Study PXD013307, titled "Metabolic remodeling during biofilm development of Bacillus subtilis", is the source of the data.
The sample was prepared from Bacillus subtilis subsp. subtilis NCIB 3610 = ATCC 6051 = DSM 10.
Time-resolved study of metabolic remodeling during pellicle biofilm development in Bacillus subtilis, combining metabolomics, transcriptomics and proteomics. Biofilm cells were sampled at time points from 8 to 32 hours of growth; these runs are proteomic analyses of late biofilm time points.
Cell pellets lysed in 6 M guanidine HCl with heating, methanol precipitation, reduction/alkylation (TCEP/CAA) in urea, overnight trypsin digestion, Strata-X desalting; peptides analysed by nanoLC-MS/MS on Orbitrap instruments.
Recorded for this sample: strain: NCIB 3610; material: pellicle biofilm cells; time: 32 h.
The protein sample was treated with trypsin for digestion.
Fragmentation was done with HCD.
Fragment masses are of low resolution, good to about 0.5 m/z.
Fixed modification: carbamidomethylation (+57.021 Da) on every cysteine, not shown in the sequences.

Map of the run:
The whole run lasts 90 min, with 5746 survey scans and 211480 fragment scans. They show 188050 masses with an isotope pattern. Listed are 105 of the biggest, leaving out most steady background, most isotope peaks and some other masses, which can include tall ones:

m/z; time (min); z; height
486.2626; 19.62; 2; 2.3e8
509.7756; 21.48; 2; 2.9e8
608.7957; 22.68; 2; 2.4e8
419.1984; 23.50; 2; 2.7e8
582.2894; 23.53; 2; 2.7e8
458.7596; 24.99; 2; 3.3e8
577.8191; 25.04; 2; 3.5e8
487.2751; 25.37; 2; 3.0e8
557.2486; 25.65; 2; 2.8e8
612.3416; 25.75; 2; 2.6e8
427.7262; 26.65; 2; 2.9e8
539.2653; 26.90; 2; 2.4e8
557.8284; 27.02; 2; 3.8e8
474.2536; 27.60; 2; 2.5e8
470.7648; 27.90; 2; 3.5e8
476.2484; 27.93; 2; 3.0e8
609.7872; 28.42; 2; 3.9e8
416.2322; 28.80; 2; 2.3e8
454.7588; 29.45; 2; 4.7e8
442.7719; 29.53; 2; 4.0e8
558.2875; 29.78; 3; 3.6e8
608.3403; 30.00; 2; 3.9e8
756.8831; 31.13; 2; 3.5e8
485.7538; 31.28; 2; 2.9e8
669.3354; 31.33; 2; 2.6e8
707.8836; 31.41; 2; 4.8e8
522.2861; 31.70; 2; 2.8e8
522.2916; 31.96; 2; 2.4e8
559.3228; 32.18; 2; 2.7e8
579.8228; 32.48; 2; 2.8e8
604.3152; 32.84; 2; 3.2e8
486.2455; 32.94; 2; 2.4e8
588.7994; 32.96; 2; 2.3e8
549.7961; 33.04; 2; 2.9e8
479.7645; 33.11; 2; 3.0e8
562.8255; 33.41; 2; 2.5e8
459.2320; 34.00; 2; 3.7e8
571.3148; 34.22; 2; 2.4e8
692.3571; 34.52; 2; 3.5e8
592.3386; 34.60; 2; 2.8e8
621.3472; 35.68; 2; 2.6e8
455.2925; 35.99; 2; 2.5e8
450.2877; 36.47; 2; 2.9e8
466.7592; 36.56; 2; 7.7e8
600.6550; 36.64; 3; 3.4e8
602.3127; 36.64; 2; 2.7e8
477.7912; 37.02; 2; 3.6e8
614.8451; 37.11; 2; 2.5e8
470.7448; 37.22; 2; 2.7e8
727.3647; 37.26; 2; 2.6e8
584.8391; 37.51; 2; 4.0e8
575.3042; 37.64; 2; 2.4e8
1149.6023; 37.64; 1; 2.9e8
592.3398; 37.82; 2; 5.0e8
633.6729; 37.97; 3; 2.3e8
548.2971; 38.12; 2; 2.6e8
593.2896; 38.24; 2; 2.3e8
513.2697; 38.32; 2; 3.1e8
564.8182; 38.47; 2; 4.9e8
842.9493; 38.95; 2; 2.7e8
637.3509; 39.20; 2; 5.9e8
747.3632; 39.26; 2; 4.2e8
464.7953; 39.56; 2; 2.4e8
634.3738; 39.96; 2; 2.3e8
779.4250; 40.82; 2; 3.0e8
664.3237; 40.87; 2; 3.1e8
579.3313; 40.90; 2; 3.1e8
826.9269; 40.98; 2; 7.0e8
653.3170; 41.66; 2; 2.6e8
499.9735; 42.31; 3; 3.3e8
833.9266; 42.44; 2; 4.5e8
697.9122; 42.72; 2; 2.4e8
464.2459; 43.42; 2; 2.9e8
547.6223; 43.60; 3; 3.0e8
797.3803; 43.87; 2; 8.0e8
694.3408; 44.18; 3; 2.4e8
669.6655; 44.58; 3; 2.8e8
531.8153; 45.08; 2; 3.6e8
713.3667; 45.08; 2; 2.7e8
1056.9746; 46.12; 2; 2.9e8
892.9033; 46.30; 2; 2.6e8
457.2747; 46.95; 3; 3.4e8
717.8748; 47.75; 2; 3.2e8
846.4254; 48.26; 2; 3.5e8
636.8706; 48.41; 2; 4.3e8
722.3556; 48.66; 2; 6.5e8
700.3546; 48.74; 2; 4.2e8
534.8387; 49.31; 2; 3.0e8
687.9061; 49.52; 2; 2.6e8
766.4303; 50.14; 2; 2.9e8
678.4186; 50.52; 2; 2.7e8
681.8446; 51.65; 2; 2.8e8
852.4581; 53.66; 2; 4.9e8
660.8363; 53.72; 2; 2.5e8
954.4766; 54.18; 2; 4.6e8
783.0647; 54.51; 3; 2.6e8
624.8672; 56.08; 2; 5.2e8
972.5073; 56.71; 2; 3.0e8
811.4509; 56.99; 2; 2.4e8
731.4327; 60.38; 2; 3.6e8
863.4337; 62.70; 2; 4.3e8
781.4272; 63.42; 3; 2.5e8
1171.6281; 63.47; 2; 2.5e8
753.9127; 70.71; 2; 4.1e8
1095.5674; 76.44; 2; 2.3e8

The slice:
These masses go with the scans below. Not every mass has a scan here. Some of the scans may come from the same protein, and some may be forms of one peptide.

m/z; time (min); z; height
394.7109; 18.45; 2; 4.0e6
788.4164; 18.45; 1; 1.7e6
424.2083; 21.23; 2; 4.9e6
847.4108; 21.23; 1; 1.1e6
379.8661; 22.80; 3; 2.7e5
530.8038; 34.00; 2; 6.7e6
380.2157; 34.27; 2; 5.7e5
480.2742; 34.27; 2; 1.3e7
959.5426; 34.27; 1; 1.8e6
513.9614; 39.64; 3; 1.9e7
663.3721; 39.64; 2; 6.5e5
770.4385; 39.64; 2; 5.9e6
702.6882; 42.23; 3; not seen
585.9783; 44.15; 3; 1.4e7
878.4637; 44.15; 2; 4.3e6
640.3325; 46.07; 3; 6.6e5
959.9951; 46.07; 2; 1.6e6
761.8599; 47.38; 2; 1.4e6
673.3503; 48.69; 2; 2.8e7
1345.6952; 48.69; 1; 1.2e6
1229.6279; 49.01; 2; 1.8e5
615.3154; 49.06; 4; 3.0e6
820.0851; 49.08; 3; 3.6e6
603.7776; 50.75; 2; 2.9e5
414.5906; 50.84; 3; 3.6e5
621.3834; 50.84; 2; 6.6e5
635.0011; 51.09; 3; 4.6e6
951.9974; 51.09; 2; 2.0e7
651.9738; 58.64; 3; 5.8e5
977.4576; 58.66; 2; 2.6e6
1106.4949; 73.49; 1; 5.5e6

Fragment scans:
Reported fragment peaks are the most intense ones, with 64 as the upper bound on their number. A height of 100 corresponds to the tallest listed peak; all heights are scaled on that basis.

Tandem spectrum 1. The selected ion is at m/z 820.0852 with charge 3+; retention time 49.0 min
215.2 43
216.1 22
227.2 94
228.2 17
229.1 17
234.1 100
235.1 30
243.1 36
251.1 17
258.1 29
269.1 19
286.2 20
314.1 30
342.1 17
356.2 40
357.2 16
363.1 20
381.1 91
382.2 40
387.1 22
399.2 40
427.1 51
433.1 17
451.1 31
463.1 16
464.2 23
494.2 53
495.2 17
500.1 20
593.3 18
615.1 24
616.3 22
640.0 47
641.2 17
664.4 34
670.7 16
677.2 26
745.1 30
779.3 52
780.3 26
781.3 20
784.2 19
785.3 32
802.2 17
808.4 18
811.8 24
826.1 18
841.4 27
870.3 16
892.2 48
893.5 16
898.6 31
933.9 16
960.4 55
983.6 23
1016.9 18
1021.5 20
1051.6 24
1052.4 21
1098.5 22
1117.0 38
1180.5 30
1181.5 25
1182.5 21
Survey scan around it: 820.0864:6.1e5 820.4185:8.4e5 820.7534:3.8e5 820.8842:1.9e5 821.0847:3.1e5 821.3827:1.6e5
Fragment annotation: 234.1 = y_2 +SK | 381.1 = y_3 +F | 494.2 = y_4 +I | 593.3 = y_5 +V | 664.4 = y_6 +A | 779.3 = y_7 +D | 1021.5 = y_9 +EI | 640.0 = y_11++ +PC | 826.1 = y_14++ +KDE | 960.4 = y_16++ +HM | 1117.0 = y_19++ +EAL | 227.2 = b_2 +LI | 356.2 = b_3 +E | 427.1 = b_4 +A | 808.4 = b_7 +LHM | 1051.6 = b_9 +KD | 1180.5 = b_10 +E | 933.9 = b_16++ | 495.2 = y_4 iso1 | 780.3 = y_7 iso1
Proposed peptides:
1. LIEALHMKDEPCEIDAVIFSK, probability 99%
From: ATP phosphoribosyltransferase regulatory subunit (hisZ, O34459)

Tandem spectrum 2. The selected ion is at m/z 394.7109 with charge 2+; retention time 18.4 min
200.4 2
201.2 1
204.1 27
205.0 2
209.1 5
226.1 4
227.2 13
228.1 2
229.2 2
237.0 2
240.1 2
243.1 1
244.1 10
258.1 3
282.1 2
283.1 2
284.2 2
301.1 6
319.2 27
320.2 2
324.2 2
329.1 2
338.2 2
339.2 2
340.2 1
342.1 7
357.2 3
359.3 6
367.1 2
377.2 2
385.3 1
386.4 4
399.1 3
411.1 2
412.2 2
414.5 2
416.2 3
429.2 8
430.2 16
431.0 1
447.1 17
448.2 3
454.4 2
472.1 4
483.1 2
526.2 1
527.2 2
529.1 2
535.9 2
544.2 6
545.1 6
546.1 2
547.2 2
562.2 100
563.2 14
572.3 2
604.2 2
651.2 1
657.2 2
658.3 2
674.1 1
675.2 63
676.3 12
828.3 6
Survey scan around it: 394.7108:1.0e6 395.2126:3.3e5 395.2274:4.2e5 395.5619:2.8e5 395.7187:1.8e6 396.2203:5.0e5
Fragment annotation: 204.1 = y_2 +GK | 319.2 = y_3 +D | 447.1 = y_4 +Q | 562.2 = y_5 +D | 675.2 = y_6 +L | 227.2 = b_2 +LL | 342.1 = b_3 +D | 301.1 = y_3-H2O | 429.2 = y_4-H2O | 430.2 = y_4-NH3 | 544.2 = y_5-H2O | 545.1 = y_5-NH3 | 657.2 = y_6-H2O | 209.1 = b_2-H2O | 431.0 = y_4-NH3 iso1 | 448.2 = y_4 iso1 | 546.1 = y_5-NH3 iso1 | 563.2 = y_5 iso1 | 676.3 = y_6 iso1
Proposed peptides:
1. LLDQDGK, probability 99%
From: ATP phosphoribosyltransferase regulatory subunit (hisZ, O34459)

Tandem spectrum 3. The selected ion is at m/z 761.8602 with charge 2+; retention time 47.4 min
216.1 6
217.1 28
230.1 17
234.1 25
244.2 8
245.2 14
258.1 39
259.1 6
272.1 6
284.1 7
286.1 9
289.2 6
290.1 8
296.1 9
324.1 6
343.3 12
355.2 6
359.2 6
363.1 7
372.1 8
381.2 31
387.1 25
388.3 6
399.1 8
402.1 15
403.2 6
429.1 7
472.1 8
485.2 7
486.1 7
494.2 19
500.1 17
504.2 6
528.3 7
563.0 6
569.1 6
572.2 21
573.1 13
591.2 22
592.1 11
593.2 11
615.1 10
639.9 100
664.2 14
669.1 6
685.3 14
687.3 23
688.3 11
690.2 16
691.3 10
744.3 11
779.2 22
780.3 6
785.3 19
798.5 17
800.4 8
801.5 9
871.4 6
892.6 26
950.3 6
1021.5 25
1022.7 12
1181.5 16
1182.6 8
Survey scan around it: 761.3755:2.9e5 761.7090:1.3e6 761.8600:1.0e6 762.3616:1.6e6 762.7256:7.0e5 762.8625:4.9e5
Compared with scan 1, the neutral mass is about 935.53 Da lighter. Shared peaks include scan 1's y_2, y_3, y_4, y_6, y_7, y_9 and y_11++.
Fragment annotation: 234.1 = y_2 +SK | 381.2 = y_3 +F | 494.2 = y_4 +I | 664.2 = y_6 +AV | 779.2 = y_7 +D | 892.6 = y_8 +I | 1021.5 = y_9 +E | 1181.5 = y_10 +C | 591.2 = y_10++ | 639.9 = y_11++ +P | 744.3 = b_6 | 216.1 = y_2-H2O | 363.1 = y_3-H2O | 324.1 = b_3-H2O | 217.1 = a_2 or y_2-NH3 | 780.3 = y_7 iso1 | 1182.6 = y_10 iso1
Proposed peptides:
1. DEPCEIDAVIFSK, probability 99%
From: ATP phosphoribosyltransferase regulatory subunit (hisZ, O34459)

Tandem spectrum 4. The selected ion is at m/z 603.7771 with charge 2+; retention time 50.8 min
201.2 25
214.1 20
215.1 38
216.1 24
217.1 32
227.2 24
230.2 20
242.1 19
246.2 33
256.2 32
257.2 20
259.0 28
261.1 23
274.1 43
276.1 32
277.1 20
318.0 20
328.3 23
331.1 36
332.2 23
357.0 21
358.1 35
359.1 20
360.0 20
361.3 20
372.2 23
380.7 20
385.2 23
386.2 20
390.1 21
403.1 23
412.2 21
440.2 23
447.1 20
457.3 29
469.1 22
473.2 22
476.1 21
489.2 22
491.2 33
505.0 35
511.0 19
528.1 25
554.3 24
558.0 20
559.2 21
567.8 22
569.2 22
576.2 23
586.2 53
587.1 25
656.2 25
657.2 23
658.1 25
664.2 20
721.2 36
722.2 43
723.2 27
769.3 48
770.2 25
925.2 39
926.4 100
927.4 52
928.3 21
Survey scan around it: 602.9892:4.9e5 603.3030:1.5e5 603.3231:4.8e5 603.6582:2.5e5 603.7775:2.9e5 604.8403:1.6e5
Fragment annotation: no ion series assigned
Proposed peptides: no peptide assigned

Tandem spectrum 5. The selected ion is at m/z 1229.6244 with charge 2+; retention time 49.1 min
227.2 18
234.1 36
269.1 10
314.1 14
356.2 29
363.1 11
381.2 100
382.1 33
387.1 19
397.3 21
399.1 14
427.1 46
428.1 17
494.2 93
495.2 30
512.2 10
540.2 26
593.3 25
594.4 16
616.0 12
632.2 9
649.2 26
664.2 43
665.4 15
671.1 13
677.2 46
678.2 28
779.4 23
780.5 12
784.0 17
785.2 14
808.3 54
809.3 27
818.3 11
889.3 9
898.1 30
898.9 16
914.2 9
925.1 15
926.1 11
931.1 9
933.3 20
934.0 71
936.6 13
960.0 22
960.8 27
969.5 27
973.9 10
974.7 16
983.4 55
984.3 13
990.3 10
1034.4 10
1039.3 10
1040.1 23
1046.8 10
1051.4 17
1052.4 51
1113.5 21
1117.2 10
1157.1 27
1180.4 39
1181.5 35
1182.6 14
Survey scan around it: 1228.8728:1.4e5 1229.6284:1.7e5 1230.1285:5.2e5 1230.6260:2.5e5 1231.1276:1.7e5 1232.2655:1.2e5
The same neutral mass as scan 1, at another charge and at about the same time. Shared peaks include that scan's b_10, y_2, y_3, y_4, y_5, y_6, y_7 and y_16++.
Fragment annotation: 234.1 = y_2 +SK | 381.2 = y_3 +F | 494.2 = y_4 +I | 593.3 = y_5 +V | 664.2 = y_6 +A | 779.4 = y_7 +D | 1181.5 = y_10 +CEI | 960.0 = y_16++ | 1052.4 = y_18++ +AL | 227.2 = b_2 +LI | 356.2 = b_3 +E | 427.1 = b_4 +A | 540.2 = b_5 +L | 677.2 = b_6 +H | 808.3 = b_7 +M | 936.6 = b_8 +K | 1051.4 = b_9 +D | 1180.4 = b_10 +E | 784.0 = b_13++ +PCE | 1034.4 = b_9-NH3 | 399.1 = a_4 | 512.2 = a_5 | 382.1 = y_3 iso1 | 428.1 = b_4 iso1 | 495.2 = y_4 iso1 | 665.4 = y_6 iso1 | 780.5 = y_7 iso1 | 809.3 = b_7 iso1 | 1182.6 = y_10 iso1
Proposed peptides:
1. LIEALHMKDEPCEIDAVIFSK, probability 99%
From: ATP phosphoribosyltransferase regulatory subunit (hisZ, O34459)

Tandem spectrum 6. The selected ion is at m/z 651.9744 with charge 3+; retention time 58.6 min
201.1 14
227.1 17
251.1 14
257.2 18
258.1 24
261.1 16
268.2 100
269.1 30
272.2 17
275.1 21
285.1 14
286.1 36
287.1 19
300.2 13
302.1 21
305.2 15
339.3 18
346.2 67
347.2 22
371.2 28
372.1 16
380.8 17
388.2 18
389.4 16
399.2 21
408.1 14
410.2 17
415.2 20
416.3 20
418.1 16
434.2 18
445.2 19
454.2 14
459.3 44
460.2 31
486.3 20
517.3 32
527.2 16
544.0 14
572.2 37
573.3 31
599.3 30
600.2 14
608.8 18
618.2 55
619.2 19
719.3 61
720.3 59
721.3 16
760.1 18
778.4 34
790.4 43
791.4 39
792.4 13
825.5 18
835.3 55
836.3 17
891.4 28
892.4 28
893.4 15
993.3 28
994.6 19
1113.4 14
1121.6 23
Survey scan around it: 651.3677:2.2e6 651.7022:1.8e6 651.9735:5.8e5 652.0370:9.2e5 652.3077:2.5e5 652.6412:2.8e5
Fragment annotation: 388.2 = y_3 +NVR | 517.3 = y_4 +E | 618.2 = y_5 +T | 778.4 = y_6 +C | 835.3 = y_7 +G | 1113.4 = y_9 +DY | 371.2 = b_3 +ALW | 486.3 = b_4 +D | 599.3 = b_5 +I | 719.3 = b_12++ | 257.2 = y_2-NH3 | 600.2 = b_5 iso1 | 619.2 = y_5 iso1 | 836.3 = y_7 iso1
Proposed peptides:
1. ALWDILEDYGCTENVR, probability 99%
From: ATP phosphoribosyltransferase regulatory subunit (hisZ, O34459)

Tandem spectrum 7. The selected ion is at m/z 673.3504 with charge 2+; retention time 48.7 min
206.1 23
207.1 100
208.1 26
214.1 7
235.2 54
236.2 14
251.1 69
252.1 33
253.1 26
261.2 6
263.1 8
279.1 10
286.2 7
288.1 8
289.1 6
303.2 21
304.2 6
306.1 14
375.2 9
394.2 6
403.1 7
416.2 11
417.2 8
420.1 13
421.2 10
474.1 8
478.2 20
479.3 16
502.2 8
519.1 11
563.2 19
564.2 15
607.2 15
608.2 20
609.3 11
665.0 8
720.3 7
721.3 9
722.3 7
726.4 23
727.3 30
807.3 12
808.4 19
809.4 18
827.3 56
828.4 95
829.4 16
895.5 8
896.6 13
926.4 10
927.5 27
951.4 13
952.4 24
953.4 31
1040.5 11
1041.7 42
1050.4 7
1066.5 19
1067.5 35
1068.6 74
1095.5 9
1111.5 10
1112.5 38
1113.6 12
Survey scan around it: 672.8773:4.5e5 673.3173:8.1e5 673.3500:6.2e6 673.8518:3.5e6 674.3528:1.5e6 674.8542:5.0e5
Fragment annotation: 303.2 = y_3 +GAR | 416.2 = y_4 +I | 563.2 = y_5 +F | 726.4 = y_6 +Y | 827.3 = y_7 +T | 926.4 = y_8 +V | 1040.5 = y_9 +N | 1111.5 = y_10 +A | 235.2 = b_2 +SF | 306.1 = b_3 +A | 420.1 = b_4 +N | 519.1 = b_5 +V | 286.2 = y_3-NH3 | 288.1 = b_3-H2O | 403.1 = b_4-NH3 | 502.2 = b_5-NH3 | 207.1 = a_2
Proposed peptides:
1. SFANVTYFIGAR, probability 99%
From: ATP phosphoribosyltransferase regulatory subunit (hisZ, O34459)

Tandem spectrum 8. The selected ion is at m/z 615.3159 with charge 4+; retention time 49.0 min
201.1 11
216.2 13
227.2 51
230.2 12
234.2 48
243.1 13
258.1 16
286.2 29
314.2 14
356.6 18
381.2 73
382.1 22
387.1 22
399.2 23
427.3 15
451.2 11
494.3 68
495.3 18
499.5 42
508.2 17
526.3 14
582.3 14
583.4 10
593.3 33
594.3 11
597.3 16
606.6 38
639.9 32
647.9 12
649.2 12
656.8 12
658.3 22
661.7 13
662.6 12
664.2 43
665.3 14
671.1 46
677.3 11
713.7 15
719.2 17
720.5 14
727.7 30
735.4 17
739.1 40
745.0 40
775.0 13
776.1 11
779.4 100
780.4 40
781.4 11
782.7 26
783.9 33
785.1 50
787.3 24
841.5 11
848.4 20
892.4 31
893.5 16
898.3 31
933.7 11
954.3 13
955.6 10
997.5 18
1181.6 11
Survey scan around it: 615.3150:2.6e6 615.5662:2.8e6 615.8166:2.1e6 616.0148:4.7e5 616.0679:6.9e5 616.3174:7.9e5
The same neutral mass as scan 5, at another charge and at about the same time. The peaks in common include scan 5's b_13++, y_2, y_3, y_4, y_5, y_6, y_7 and y_10.
Fragment annotation: 234.2 = y_2 +SK | 381.2 = y_3 +F | 494.3 = y_4 +I | 593.3 = y_5 +V | 664.2 = y_6 +A | 779.4 = y_7 +D | 892.4 = y_8 +I | 1181.6 = y_10 +CE | 745.0 = y_19+++ | 227.2 = b_2 +LI | 427.3 = b_4 +EA | 677.3 = b_6 +LH | 526.3 = b_9++ +MKD | 719.2 = b_12++ +EPC | 783.9 = b_13++ +E | 898.3 = b_15++ +ID | 933.7 = b_16++ +A | 775.0 = b_13-H2O++ | 399.2 = a_4 | 382.1 = y_3 iso1 | 495.3 = y_4 iso1 | 594.3 = y_5 iso1 | 665.3 = y_6 iso1 | 780.4 = y_7 iso1 | 893.5 = y_8 iso1
Proposed peptides:
1. LIEALHMKDEPCEIDAVIFSK, probability 98%
From: ATP phosphoribosyltransferase regulatory subunit (hisZ, O34459)

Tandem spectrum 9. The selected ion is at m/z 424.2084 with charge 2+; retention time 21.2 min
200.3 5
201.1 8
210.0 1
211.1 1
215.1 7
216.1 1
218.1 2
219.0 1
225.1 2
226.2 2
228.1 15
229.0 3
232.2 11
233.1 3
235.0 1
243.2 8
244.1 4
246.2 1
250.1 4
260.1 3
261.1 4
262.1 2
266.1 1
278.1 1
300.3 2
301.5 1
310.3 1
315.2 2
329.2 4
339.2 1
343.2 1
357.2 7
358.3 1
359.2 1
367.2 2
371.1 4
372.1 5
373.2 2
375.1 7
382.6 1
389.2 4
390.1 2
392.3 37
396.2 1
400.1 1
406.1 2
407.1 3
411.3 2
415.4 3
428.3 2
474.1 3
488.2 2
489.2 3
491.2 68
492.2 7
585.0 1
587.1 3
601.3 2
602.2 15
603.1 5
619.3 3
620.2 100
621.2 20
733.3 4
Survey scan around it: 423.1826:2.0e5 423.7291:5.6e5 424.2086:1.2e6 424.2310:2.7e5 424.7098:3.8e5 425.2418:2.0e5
Fragment annotation: 232.2 = y_2 +GR | 392.3 = y_3 +C | 491.2 = y_4 +V | 620.2 = y_5 +E | 733.3 = y_6 +I | 367.2 = y_6++ | 228.1 = b_3 +GGI | 357.2 = b_4 +E | 215.1 = y_2-NH3 | 375.1 = y_3-NH3 | 474.1 = y_4-NH3 | 602.2 = y_5-H2O | 329.2 = a_4 | 358.3 = b_4 iso1 | 492.2 = y_4 iso1 | 603.1 = y_5-H2O iso1 | 621.2 = y_5 iso1
Proposed peptides:
1. GGIEVCGR, probability 95%
From: ATP phosphoribosyltransferase regulatory subunit (hisZ, O34459)

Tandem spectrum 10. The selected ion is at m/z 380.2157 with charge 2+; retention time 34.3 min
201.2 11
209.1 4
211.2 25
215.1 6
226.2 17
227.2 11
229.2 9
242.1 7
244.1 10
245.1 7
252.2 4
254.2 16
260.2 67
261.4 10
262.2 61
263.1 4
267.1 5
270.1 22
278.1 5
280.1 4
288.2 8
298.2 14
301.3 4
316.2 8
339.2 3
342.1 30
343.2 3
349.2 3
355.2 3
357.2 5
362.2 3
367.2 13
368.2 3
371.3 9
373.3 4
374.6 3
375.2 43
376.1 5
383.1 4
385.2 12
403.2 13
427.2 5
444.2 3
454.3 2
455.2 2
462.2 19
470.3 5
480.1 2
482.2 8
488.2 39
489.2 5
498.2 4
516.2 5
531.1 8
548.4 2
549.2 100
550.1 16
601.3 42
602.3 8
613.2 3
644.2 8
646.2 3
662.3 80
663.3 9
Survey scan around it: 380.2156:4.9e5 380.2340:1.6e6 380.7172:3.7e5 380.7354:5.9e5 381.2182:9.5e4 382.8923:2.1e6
Fragment annotation: 262.2 = y_2 +DK | 375.2 = y_3 +I | 462.2 = y_4 +S | 549.2 = y_5 +S | 662.3 = y_6 +L | 211.2 = b_2 +PL | 298.2 = b_3 +S | 385.2 = b_4 +S | 498.2 = b_5 +I | 613.2 = b_6 +D | 244.1 = y_2-H2O | 444.2 = y_4-H2O | 280.1 = b_3-H2O | 367.2 = b_4-H2O | 270.1 = a_3 | 371.3 = parent-H2O++ | 368.2 = b_4-H2O iso1 | 376.1 = y_3 iso1 | 550.1 = y_5 iso1 | 663.3 = y_6 iso1
Proposed peptides:
1. PLSSIDK, probability 99%
From: ATP phosphoribosyltransferase regulatory subunit (hisZ, O34459)

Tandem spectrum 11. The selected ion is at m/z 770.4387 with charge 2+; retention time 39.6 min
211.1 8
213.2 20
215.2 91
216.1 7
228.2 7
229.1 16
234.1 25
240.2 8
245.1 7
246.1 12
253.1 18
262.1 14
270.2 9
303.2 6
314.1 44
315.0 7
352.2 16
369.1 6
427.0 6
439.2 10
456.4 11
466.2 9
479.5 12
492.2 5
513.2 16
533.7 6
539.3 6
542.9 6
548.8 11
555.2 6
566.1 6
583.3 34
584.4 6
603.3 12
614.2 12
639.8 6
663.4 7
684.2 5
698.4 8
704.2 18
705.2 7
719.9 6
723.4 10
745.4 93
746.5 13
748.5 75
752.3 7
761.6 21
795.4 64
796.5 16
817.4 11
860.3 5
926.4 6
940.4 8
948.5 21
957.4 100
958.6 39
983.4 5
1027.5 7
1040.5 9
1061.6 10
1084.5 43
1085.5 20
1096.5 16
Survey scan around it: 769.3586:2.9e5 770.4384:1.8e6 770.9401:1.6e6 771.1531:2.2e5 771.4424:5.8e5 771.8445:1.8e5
Fragment annotation: 246.1 = y_2 +AR | 456.4 = y_4 +PI | 513.2 = y_5 +G | 745.4 = y_7 +MT | 860.3 = y_8 +D | 957.4 = y_9 +P | 479.5 = y_9++ | 719.9 = y_13++ | 215.2 = b_2 +TL | 314.1 = b_3 +V | 583.3 = b_5 +LR | 795.4 = b_7 +PD | 926.4 = b_8 +M | 1027.5 = b_9 +T | 1084.5 = b_10 +G | 228.2 = y_2-H2O | 229.1 = y_2-NH3 | 439.2 = y_4-NH3 | 940.4 = y_9-NH3 | 1096.5 = y_10-NH3 | 614.2 = y_6 or y_11++ | 761.6 = parent-H2O++ | 584.4 = b_5 iso1 | 746.5 = y_7 iso1 | 796.5 = b_7 iso1 | 958.6 = y_9 iso1 | 1085.5 = b_10 iso1
Proposed peptides:
1. TLVLRPDMTGPIAR, probability 99%
From: ATP phosphoribosyltransferase regulatory subunit (hisZ, O34459)

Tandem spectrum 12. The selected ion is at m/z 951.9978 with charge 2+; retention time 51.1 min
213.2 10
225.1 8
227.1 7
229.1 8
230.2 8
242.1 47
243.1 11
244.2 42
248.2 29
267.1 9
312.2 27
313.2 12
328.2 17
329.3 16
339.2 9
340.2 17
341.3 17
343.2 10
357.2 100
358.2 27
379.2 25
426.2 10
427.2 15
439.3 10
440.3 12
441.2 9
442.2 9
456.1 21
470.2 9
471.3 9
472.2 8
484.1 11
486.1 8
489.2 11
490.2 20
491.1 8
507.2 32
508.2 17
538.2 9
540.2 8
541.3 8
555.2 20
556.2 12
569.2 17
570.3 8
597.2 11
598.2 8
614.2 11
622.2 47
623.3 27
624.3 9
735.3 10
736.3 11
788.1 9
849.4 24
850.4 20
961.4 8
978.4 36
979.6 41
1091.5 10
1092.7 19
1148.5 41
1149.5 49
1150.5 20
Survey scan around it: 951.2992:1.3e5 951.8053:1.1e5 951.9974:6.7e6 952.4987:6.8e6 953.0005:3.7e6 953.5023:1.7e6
Fragment annotation: 248.2 = y_2 +TK | 379.2 = y_3 +M | 507.2 = y_4 +Q | 622.2 = y_5 +D | 735.3 = y_6 +I | 849.4 = y_7 +N | 978.4 = y_8 +E | 1091.5 = y_9 +I | 1148.5 = y_10 +G | 312.2 = b_3 +VVL | 440.3 = b_4 +Q | 555.2 = b_5 +D | 489.2 = y_4-H2O | 961.4 = y_8-NH3 | 538.2 = b_5-NH3 | 490.2 = y_4-NH3 or y_8++
Proposed peptides:
1. VVLQDLSGIENIDQMTK, probability 99%
From: ATP phosphoribosyltransferase regulatory subunit (hisZ, O34459)

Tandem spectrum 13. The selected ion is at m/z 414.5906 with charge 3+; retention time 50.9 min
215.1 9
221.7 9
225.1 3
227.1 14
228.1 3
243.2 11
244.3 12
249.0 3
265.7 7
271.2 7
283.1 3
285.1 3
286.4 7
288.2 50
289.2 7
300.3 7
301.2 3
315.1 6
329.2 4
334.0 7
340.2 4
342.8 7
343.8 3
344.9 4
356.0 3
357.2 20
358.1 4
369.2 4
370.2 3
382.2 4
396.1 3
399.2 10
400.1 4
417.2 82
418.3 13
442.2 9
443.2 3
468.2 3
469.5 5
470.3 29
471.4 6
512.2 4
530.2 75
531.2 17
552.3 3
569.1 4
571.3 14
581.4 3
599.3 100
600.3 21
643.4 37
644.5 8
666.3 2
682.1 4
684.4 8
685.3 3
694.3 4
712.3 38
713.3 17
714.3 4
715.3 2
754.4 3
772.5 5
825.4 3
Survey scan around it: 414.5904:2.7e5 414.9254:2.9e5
Fragment annotation: 288.2 = y_2 +LR | 417.2 = y_3 +E | 530.2 = y_4 +L | 643.4 = y_5 +L | 772.5 = y_6 +E | 244.3 = b_2 +SR | 357.2 = b_3 +L | 470.3 = b_4 +L | 599.3 = b_5 +E | 712.3 = b_6 +L | 825.4 = b_7 +L | 399.2 = y_3-H2O | 227.1 = b_2-NH3 | 329.2 = a_3 | 442.2 = a_4 | 358.1 = b_3 iso1 | 418.3 = y_3 iso1 | 471.4 = b_4 iso1 | 531.2 = y_4 iso1 | 600.3 = b_5 iso1 | 644.5 = y_5 iso1 | 713.3 = b_6 iso1
Proposed peptides:
1. SRLLELLELR, probability 99%
From: ATP phosphoribosyltransferase regulatory subunit (hisZ, O34459)

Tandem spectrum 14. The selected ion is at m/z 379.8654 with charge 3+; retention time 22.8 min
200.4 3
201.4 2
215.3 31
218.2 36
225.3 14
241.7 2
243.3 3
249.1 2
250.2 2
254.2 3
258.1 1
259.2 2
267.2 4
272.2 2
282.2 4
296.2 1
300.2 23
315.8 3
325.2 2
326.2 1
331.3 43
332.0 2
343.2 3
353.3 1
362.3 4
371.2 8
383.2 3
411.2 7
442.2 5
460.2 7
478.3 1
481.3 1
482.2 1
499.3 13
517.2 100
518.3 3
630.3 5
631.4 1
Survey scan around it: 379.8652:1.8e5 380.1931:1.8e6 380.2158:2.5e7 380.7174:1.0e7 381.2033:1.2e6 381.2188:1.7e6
Fragment annotation: no ion series assigned
Proposed peptides: none found

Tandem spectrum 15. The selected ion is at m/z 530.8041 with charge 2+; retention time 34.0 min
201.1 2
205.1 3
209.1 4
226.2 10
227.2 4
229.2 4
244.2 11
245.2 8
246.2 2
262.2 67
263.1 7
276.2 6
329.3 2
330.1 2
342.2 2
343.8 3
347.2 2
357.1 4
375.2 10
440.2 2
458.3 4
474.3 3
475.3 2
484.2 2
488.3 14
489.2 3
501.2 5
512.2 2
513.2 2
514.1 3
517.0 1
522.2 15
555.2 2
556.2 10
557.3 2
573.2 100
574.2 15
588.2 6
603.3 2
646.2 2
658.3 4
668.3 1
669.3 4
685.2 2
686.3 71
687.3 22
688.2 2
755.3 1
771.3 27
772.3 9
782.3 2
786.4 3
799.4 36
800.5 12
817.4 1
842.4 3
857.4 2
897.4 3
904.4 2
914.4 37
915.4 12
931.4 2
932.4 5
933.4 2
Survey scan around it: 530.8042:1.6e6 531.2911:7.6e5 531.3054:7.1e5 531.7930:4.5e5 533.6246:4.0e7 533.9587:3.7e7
Fragment annotation: 262.2 = y_2 +DK | 375.2 = y_3 +I | 488.3 = y_4 +L | 244.2 = b_2 +RS | 458.3 = b_4 +LT | 573.2 = b_5 +D | 686.3 = b_6 +L | 799.4 = b_7 +I | 914.4 = b_8 +D | 226.2 = b_2-H2O | 555.2 = b_5-H2O | 556.2 = b_5-NH3 | 669.3 = b_6-NH3 | 782.3 = b_7-NH3 | 897.4 = b_8-NH3 | 489.2 = y_4 iso1 | 557.3 = b_5-NH3 iso1 | 574.2 = b_5 iso1 | 687.3 = b_6 iso1 | 800.5 = b_7 iso1 | 915.4 = b_8 iso1
Proposed peptides:
1. RSLTDLIDK, probability 99%
From: ATP phosphoribosyltransferase regulatory subunit (hisZ, O34459)

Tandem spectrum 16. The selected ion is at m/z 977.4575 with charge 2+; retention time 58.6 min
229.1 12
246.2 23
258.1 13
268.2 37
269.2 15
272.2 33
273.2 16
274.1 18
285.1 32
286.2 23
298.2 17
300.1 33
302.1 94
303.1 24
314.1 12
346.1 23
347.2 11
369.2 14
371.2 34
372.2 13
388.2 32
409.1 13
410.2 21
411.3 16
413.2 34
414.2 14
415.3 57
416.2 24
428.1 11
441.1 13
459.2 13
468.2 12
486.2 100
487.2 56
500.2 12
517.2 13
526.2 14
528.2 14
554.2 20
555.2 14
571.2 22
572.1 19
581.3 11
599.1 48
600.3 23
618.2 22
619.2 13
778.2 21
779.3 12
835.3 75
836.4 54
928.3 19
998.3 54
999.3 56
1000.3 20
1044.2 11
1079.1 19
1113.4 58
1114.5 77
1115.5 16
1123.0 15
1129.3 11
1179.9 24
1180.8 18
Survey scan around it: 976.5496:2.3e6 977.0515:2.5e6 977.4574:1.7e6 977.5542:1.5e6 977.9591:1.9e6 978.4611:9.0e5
The same neutral mass as scan 6, at another charge and at about the same time. Shared peaks include that scan's b_4, b_5, y_3, y_4, y_5, y_6, y_7 and y_9.
Fragment annotation: 274.1 = y_2 +VR | 388.2 = y_3 +N | 517.2 = y_4 +E | 618.2 = y_5 +T | 778.2 = y_6 +C | 835.3 = y_7 +G | 998.3 = y_8 +Y | 1113.4 = y_9 +D | 371.2 = b_3 +ALW | 486.2 = b_4 +D | 599.1 = b_5 +I | 500.2 = y_4-NH3 | 468.2 = b_4-H2O | 581.3 = b_5-H2O | 571.2 = a_5 | 779.3 = y_6 iso1
Proposed peptides:
1. ALWDILEDYGCTENVR, probability 99%
From: ATP phosphoribosyltransferase regulatory subunit (hisZ, O34459)

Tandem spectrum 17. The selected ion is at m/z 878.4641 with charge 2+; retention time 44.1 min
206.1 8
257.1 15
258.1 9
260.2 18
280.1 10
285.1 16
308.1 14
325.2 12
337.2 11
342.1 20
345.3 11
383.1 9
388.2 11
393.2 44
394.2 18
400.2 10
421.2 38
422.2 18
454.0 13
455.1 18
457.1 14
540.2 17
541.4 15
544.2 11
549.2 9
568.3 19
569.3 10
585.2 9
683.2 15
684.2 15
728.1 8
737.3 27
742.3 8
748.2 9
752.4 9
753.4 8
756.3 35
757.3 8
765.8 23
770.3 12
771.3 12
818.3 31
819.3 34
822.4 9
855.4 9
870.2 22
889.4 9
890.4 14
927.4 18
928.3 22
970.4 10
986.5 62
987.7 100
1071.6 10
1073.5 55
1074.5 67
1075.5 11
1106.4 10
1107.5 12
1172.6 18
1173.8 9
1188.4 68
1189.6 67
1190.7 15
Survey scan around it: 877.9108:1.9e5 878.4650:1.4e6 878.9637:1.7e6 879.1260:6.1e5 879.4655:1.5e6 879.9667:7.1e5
Fragment annotation: 345.3 = y_3 +GLR | 549.2 = y_5 +GF | 818.3 = y_8 +PAT | 889.4 = y_9 +A | 986.5 = y_10 +P | 1073.5 = y_11 +S | 1188.4 = y_12 +D | 421.2 = b_4 | 568.3 = b_5 +F | 683.2 = b_6 +D | 770.3 = b_7 +S | 1106.4 = b_11 | 756.3 = y_15-H2O++ | 752.4 = b_7-H2O | 393.2 = a_4 | 540.2 = a_5 | 742.3 = a_7
Proposed peptides:
1. LLGHFDSPAPATGFGLR, probability 99%
From: ATP phosphoribosyltransferase regulatory subunit (hisZ, O34459)

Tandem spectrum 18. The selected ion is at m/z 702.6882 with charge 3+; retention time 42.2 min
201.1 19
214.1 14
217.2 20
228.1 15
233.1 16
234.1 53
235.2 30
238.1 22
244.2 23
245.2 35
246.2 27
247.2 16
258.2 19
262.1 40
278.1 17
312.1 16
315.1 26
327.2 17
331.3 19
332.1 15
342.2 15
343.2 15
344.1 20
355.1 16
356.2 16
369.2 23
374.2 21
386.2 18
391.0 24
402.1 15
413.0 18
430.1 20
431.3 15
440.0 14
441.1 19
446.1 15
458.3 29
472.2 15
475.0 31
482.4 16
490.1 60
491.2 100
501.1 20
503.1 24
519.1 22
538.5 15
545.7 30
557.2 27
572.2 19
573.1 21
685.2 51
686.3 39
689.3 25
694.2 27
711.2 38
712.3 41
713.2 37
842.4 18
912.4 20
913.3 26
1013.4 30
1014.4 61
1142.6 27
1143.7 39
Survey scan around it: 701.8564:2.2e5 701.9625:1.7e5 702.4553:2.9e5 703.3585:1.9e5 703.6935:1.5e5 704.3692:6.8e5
Fragment annotation: no ion series assigned
Proposed peptides: unassigned

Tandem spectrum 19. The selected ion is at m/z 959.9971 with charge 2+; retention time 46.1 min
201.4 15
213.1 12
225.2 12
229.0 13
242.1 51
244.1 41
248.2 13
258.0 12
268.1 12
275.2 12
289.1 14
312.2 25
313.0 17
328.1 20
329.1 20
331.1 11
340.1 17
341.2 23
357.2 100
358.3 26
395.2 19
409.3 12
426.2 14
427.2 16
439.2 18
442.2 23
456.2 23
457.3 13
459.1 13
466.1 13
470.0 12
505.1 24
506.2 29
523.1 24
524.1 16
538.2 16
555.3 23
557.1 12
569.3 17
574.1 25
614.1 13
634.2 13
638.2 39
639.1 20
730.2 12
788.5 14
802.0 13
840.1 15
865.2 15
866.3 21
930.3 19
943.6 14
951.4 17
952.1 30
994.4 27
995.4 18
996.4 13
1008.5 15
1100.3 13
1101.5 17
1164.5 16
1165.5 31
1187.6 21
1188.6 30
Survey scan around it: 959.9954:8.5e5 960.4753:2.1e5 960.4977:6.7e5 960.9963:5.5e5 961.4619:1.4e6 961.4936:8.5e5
Compared with scan 12, this peptide measures about 16.00 Da heavier. Shared peaks include scan 12's b_3, b_5 and y_2. Shifted by that mass: scan 12's y_3 to 395.2, y_4 to 523.1, y_5 to 638.2, y_7 to 865.2, y_8 to 994.4.
Fragment annotation: 248.2 = y_2 +TK | 395.2 = y_3 +M(+15.99) | 523.1 = y_4 +Q | 638.2 = y_5 +D | 865.2 = y_7 +NI | 994.4 = y_8 +E | 1164.5 = y_10 +GI | 312.2 = b_3 +VVL | 555.3 = b_5 +QD | 506.2 = y_4-NH3 | 538.2 = b_5-NH3 | 639.1 = y_5 iso1 | 995.4 = y_8 iso1
Proposed peptides:
1. VVLQDLSGIENIDQM(+15.99)TK, probability 99%
From: ATP phosphoribosyltransferase regulatory subunit (hisZ, O34459)

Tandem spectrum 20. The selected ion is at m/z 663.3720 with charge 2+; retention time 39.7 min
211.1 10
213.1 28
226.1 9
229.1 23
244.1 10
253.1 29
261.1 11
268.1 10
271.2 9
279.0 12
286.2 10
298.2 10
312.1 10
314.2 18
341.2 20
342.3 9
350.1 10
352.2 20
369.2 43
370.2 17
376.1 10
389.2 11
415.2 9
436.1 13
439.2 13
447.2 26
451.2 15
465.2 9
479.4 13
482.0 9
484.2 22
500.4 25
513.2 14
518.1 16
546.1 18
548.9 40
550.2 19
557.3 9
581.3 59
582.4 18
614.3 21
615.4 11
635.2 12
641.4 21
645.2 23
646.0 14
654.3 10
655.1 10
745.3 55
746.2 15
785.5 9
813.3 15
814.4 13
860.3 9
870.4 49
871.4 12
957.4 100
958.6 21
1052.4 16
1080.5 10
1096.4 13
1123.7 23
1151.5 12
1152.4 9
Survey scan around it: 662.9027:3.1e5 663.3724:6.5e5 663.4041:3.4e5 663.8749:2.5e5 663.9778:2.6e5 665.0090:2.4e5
Against scan 11, this peptide measures about 214.13 Da lighter. The two peak together, so the shorter may have broken off the longer in the ion source. Shared peaks include that scan's y_5, y_7, y_8, y_9 and y_9++. Moved by the same mass: that scan's b_5 to 369.2 (b_3 here), b_7 to 581.3 (b_5 here), b_9 to 813.3 (b_7 here), b_10 to 870.4 (b_8 here).
Fragment annotation: 513.2 = y_5 | 614.3 = y_6 +T | 745.3 = y_7 +M | 860.3 = y_8 +D | 957.4 = y_9 +P | 479.4 = y_9++ | 557.3 = y_10++ +R | 213.1 = b_2 +VL | 369.2 = b_3 +R | 581.3 = b_5 +PD | 813.3 = b_7 +MT | 870.4 = b_8 +G | 1080.5 = b_10 +PI | 1151.5 = b_11 +A | 229.1 = y_2-NH3 | 439.2 = y_4-NH3 | 352.2 = b_3-NH3 | 341.2 = a_3 | 654.3 = parent-H2O++ | 582.4 = b_5 iso1 | 615.4 = y_6 iso1 | 746.2 = y_7 iso1 | 871.4 = b_8 iso1 | 958.6 = y_9 iso1 | 1152.4 = b_11 iso1
Proposed peptides:
1. VLRPDMTGPIAR, probability 99%
From: ATP phosphoribosyltransferase regulatory subunit (hisZ, O34459)

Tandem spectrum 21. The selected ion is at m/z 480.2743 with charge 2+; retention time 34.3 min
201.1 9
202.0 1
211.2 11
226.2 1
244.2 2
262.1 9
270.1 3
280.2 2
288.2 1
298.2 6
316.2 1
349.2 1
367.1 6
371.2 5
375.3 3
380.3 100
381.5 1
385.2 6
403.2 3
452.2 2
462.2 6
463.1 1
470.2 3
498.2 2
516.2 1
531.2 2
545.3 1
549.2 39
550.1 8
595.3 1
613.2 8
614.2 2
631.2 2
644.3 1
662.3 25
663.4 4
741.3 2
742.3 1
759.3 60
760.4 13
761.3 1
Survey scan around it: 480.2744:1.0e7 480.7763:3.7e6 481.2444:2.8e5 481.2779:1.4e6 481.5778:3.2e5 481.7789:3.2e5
Compared with scan 10, this peptide measures about 200.12 Da heavier. The two peak together, so the shorter may have broken off the longer in the ion source. Shared peaks include that scan's y_2, y_3, y_4, y_5 and y_6. Moved by the same mass: that scan's b_3 to 498.2 (b_5 here).
Fragment annotation: 262.1 = y_2 +DK | 375.3 = y_3 +I | 462.2 = y_4 +S | 549.2 = y_5 +S | 662.3 = y_6 +L | 759.3 = y_7 +P | 380.3 = y_7++ | 201.1 = b_2 +SL | 298.2 = b_3 +P | 498.2 = b_5 +LS | 741.3 = y_7-H2O | 371.2 = y_7-H2O++ | 270.1 = a_3 | 470.2 = a_5 | 463.1 = y_4 iso1 | 550.1 = y_5 iso1 | 663.4 = y_6 iso1 | 760.4 = y_7 iso1
Proposed peptides:
1. SLPLSSIDK, probability 99%
From: ATP phosphoribosyltransferase regulatory subunit (hisZ, O34459)

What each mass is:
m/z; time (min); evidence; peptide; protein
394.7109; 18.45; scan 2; LLDQDGK; hisZ
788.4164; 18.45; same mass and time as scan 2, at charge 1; LLDQDGK; hisZ
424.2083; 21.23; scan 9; GGIEVCGR; hisZ
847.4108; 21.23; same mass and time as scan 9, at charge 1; GGIEVCGR; hisZ
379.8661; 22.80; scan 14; not assigned; -
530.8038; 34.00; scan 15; RSLTDLIDK; hisZ
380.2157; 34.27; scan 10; PLSSIDK; hisZ
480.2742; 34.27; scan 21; SLPLSSIDK; hisZ
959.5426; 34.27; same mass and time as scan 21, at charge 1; SLPLSSIDK; hisZ
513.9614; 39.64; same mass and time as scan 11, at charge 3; TLVLRPDMTGPIAR; hisZ
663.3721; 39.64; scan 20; VLRPDMTGPIAR; hisZ
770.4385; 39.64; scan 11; TLVLRPDMTGPIAR; hisZ
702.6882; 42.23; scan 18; not assigned; -
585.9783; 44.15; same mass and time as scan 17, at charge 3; LLGHFDSPAPATGFGLR; hisZ
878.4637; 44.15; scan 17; LLGHFDSPAPATGFGLR; hisZ
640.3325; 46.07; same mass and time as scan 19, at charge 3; VVLQDLSGIENIDQM(+15.99)TK; hisZ
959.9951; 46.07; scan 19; VVLQDLSGIENIDQM(+15.99)TK; hisZ
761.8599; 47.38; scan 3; DEPCEIDAVIFSK; hisZ
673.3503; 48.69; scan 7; SFANVTYFIGAR; hisZ
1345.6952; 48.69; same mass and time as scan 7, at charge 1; SFANVTYFIGAR; hisZ
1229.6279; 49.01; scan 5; LIEALHMKDEPCEIDAVIFSK; hisZ
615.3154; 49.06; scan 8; LIEALHMKDEPCEIDAVIFSK; hisZ
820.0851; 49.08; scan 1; LIEALHMKDEPCEIDAVIFSK; hisZ
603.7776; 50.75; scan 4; not assigned; -
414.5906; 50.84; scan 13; SRLLELLELR; hisZ
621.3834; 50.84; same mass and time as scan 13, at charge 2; SRLLELLELR; hisZ
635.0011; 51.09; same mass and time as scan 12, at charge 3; VVLQDLSGIENIDQMTK; hisZ
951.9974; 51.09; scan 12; VVLQDLSGIENIDQMTK; hisZ
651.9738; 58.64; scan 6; ALWDILEDYGCTENVR; hisZ
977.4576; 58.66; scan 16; ALWDILEDYGCTENVR; hisZ
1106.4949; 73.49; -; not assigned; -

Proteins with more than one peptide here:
- Scans 1, 2, 3, 5, 6, 7, 8, 9, 10, 11, 12, 13, 15, 16, 17, 19, 20 and 21: 14 peptides of ATP phosphoribosyltransferase regulatory subunit (hisZ, O34459). These scans cover residues 26-34, 65-85, 200-226, 245-260, 297-313, 317-337 and 357-385 of its 391 residues.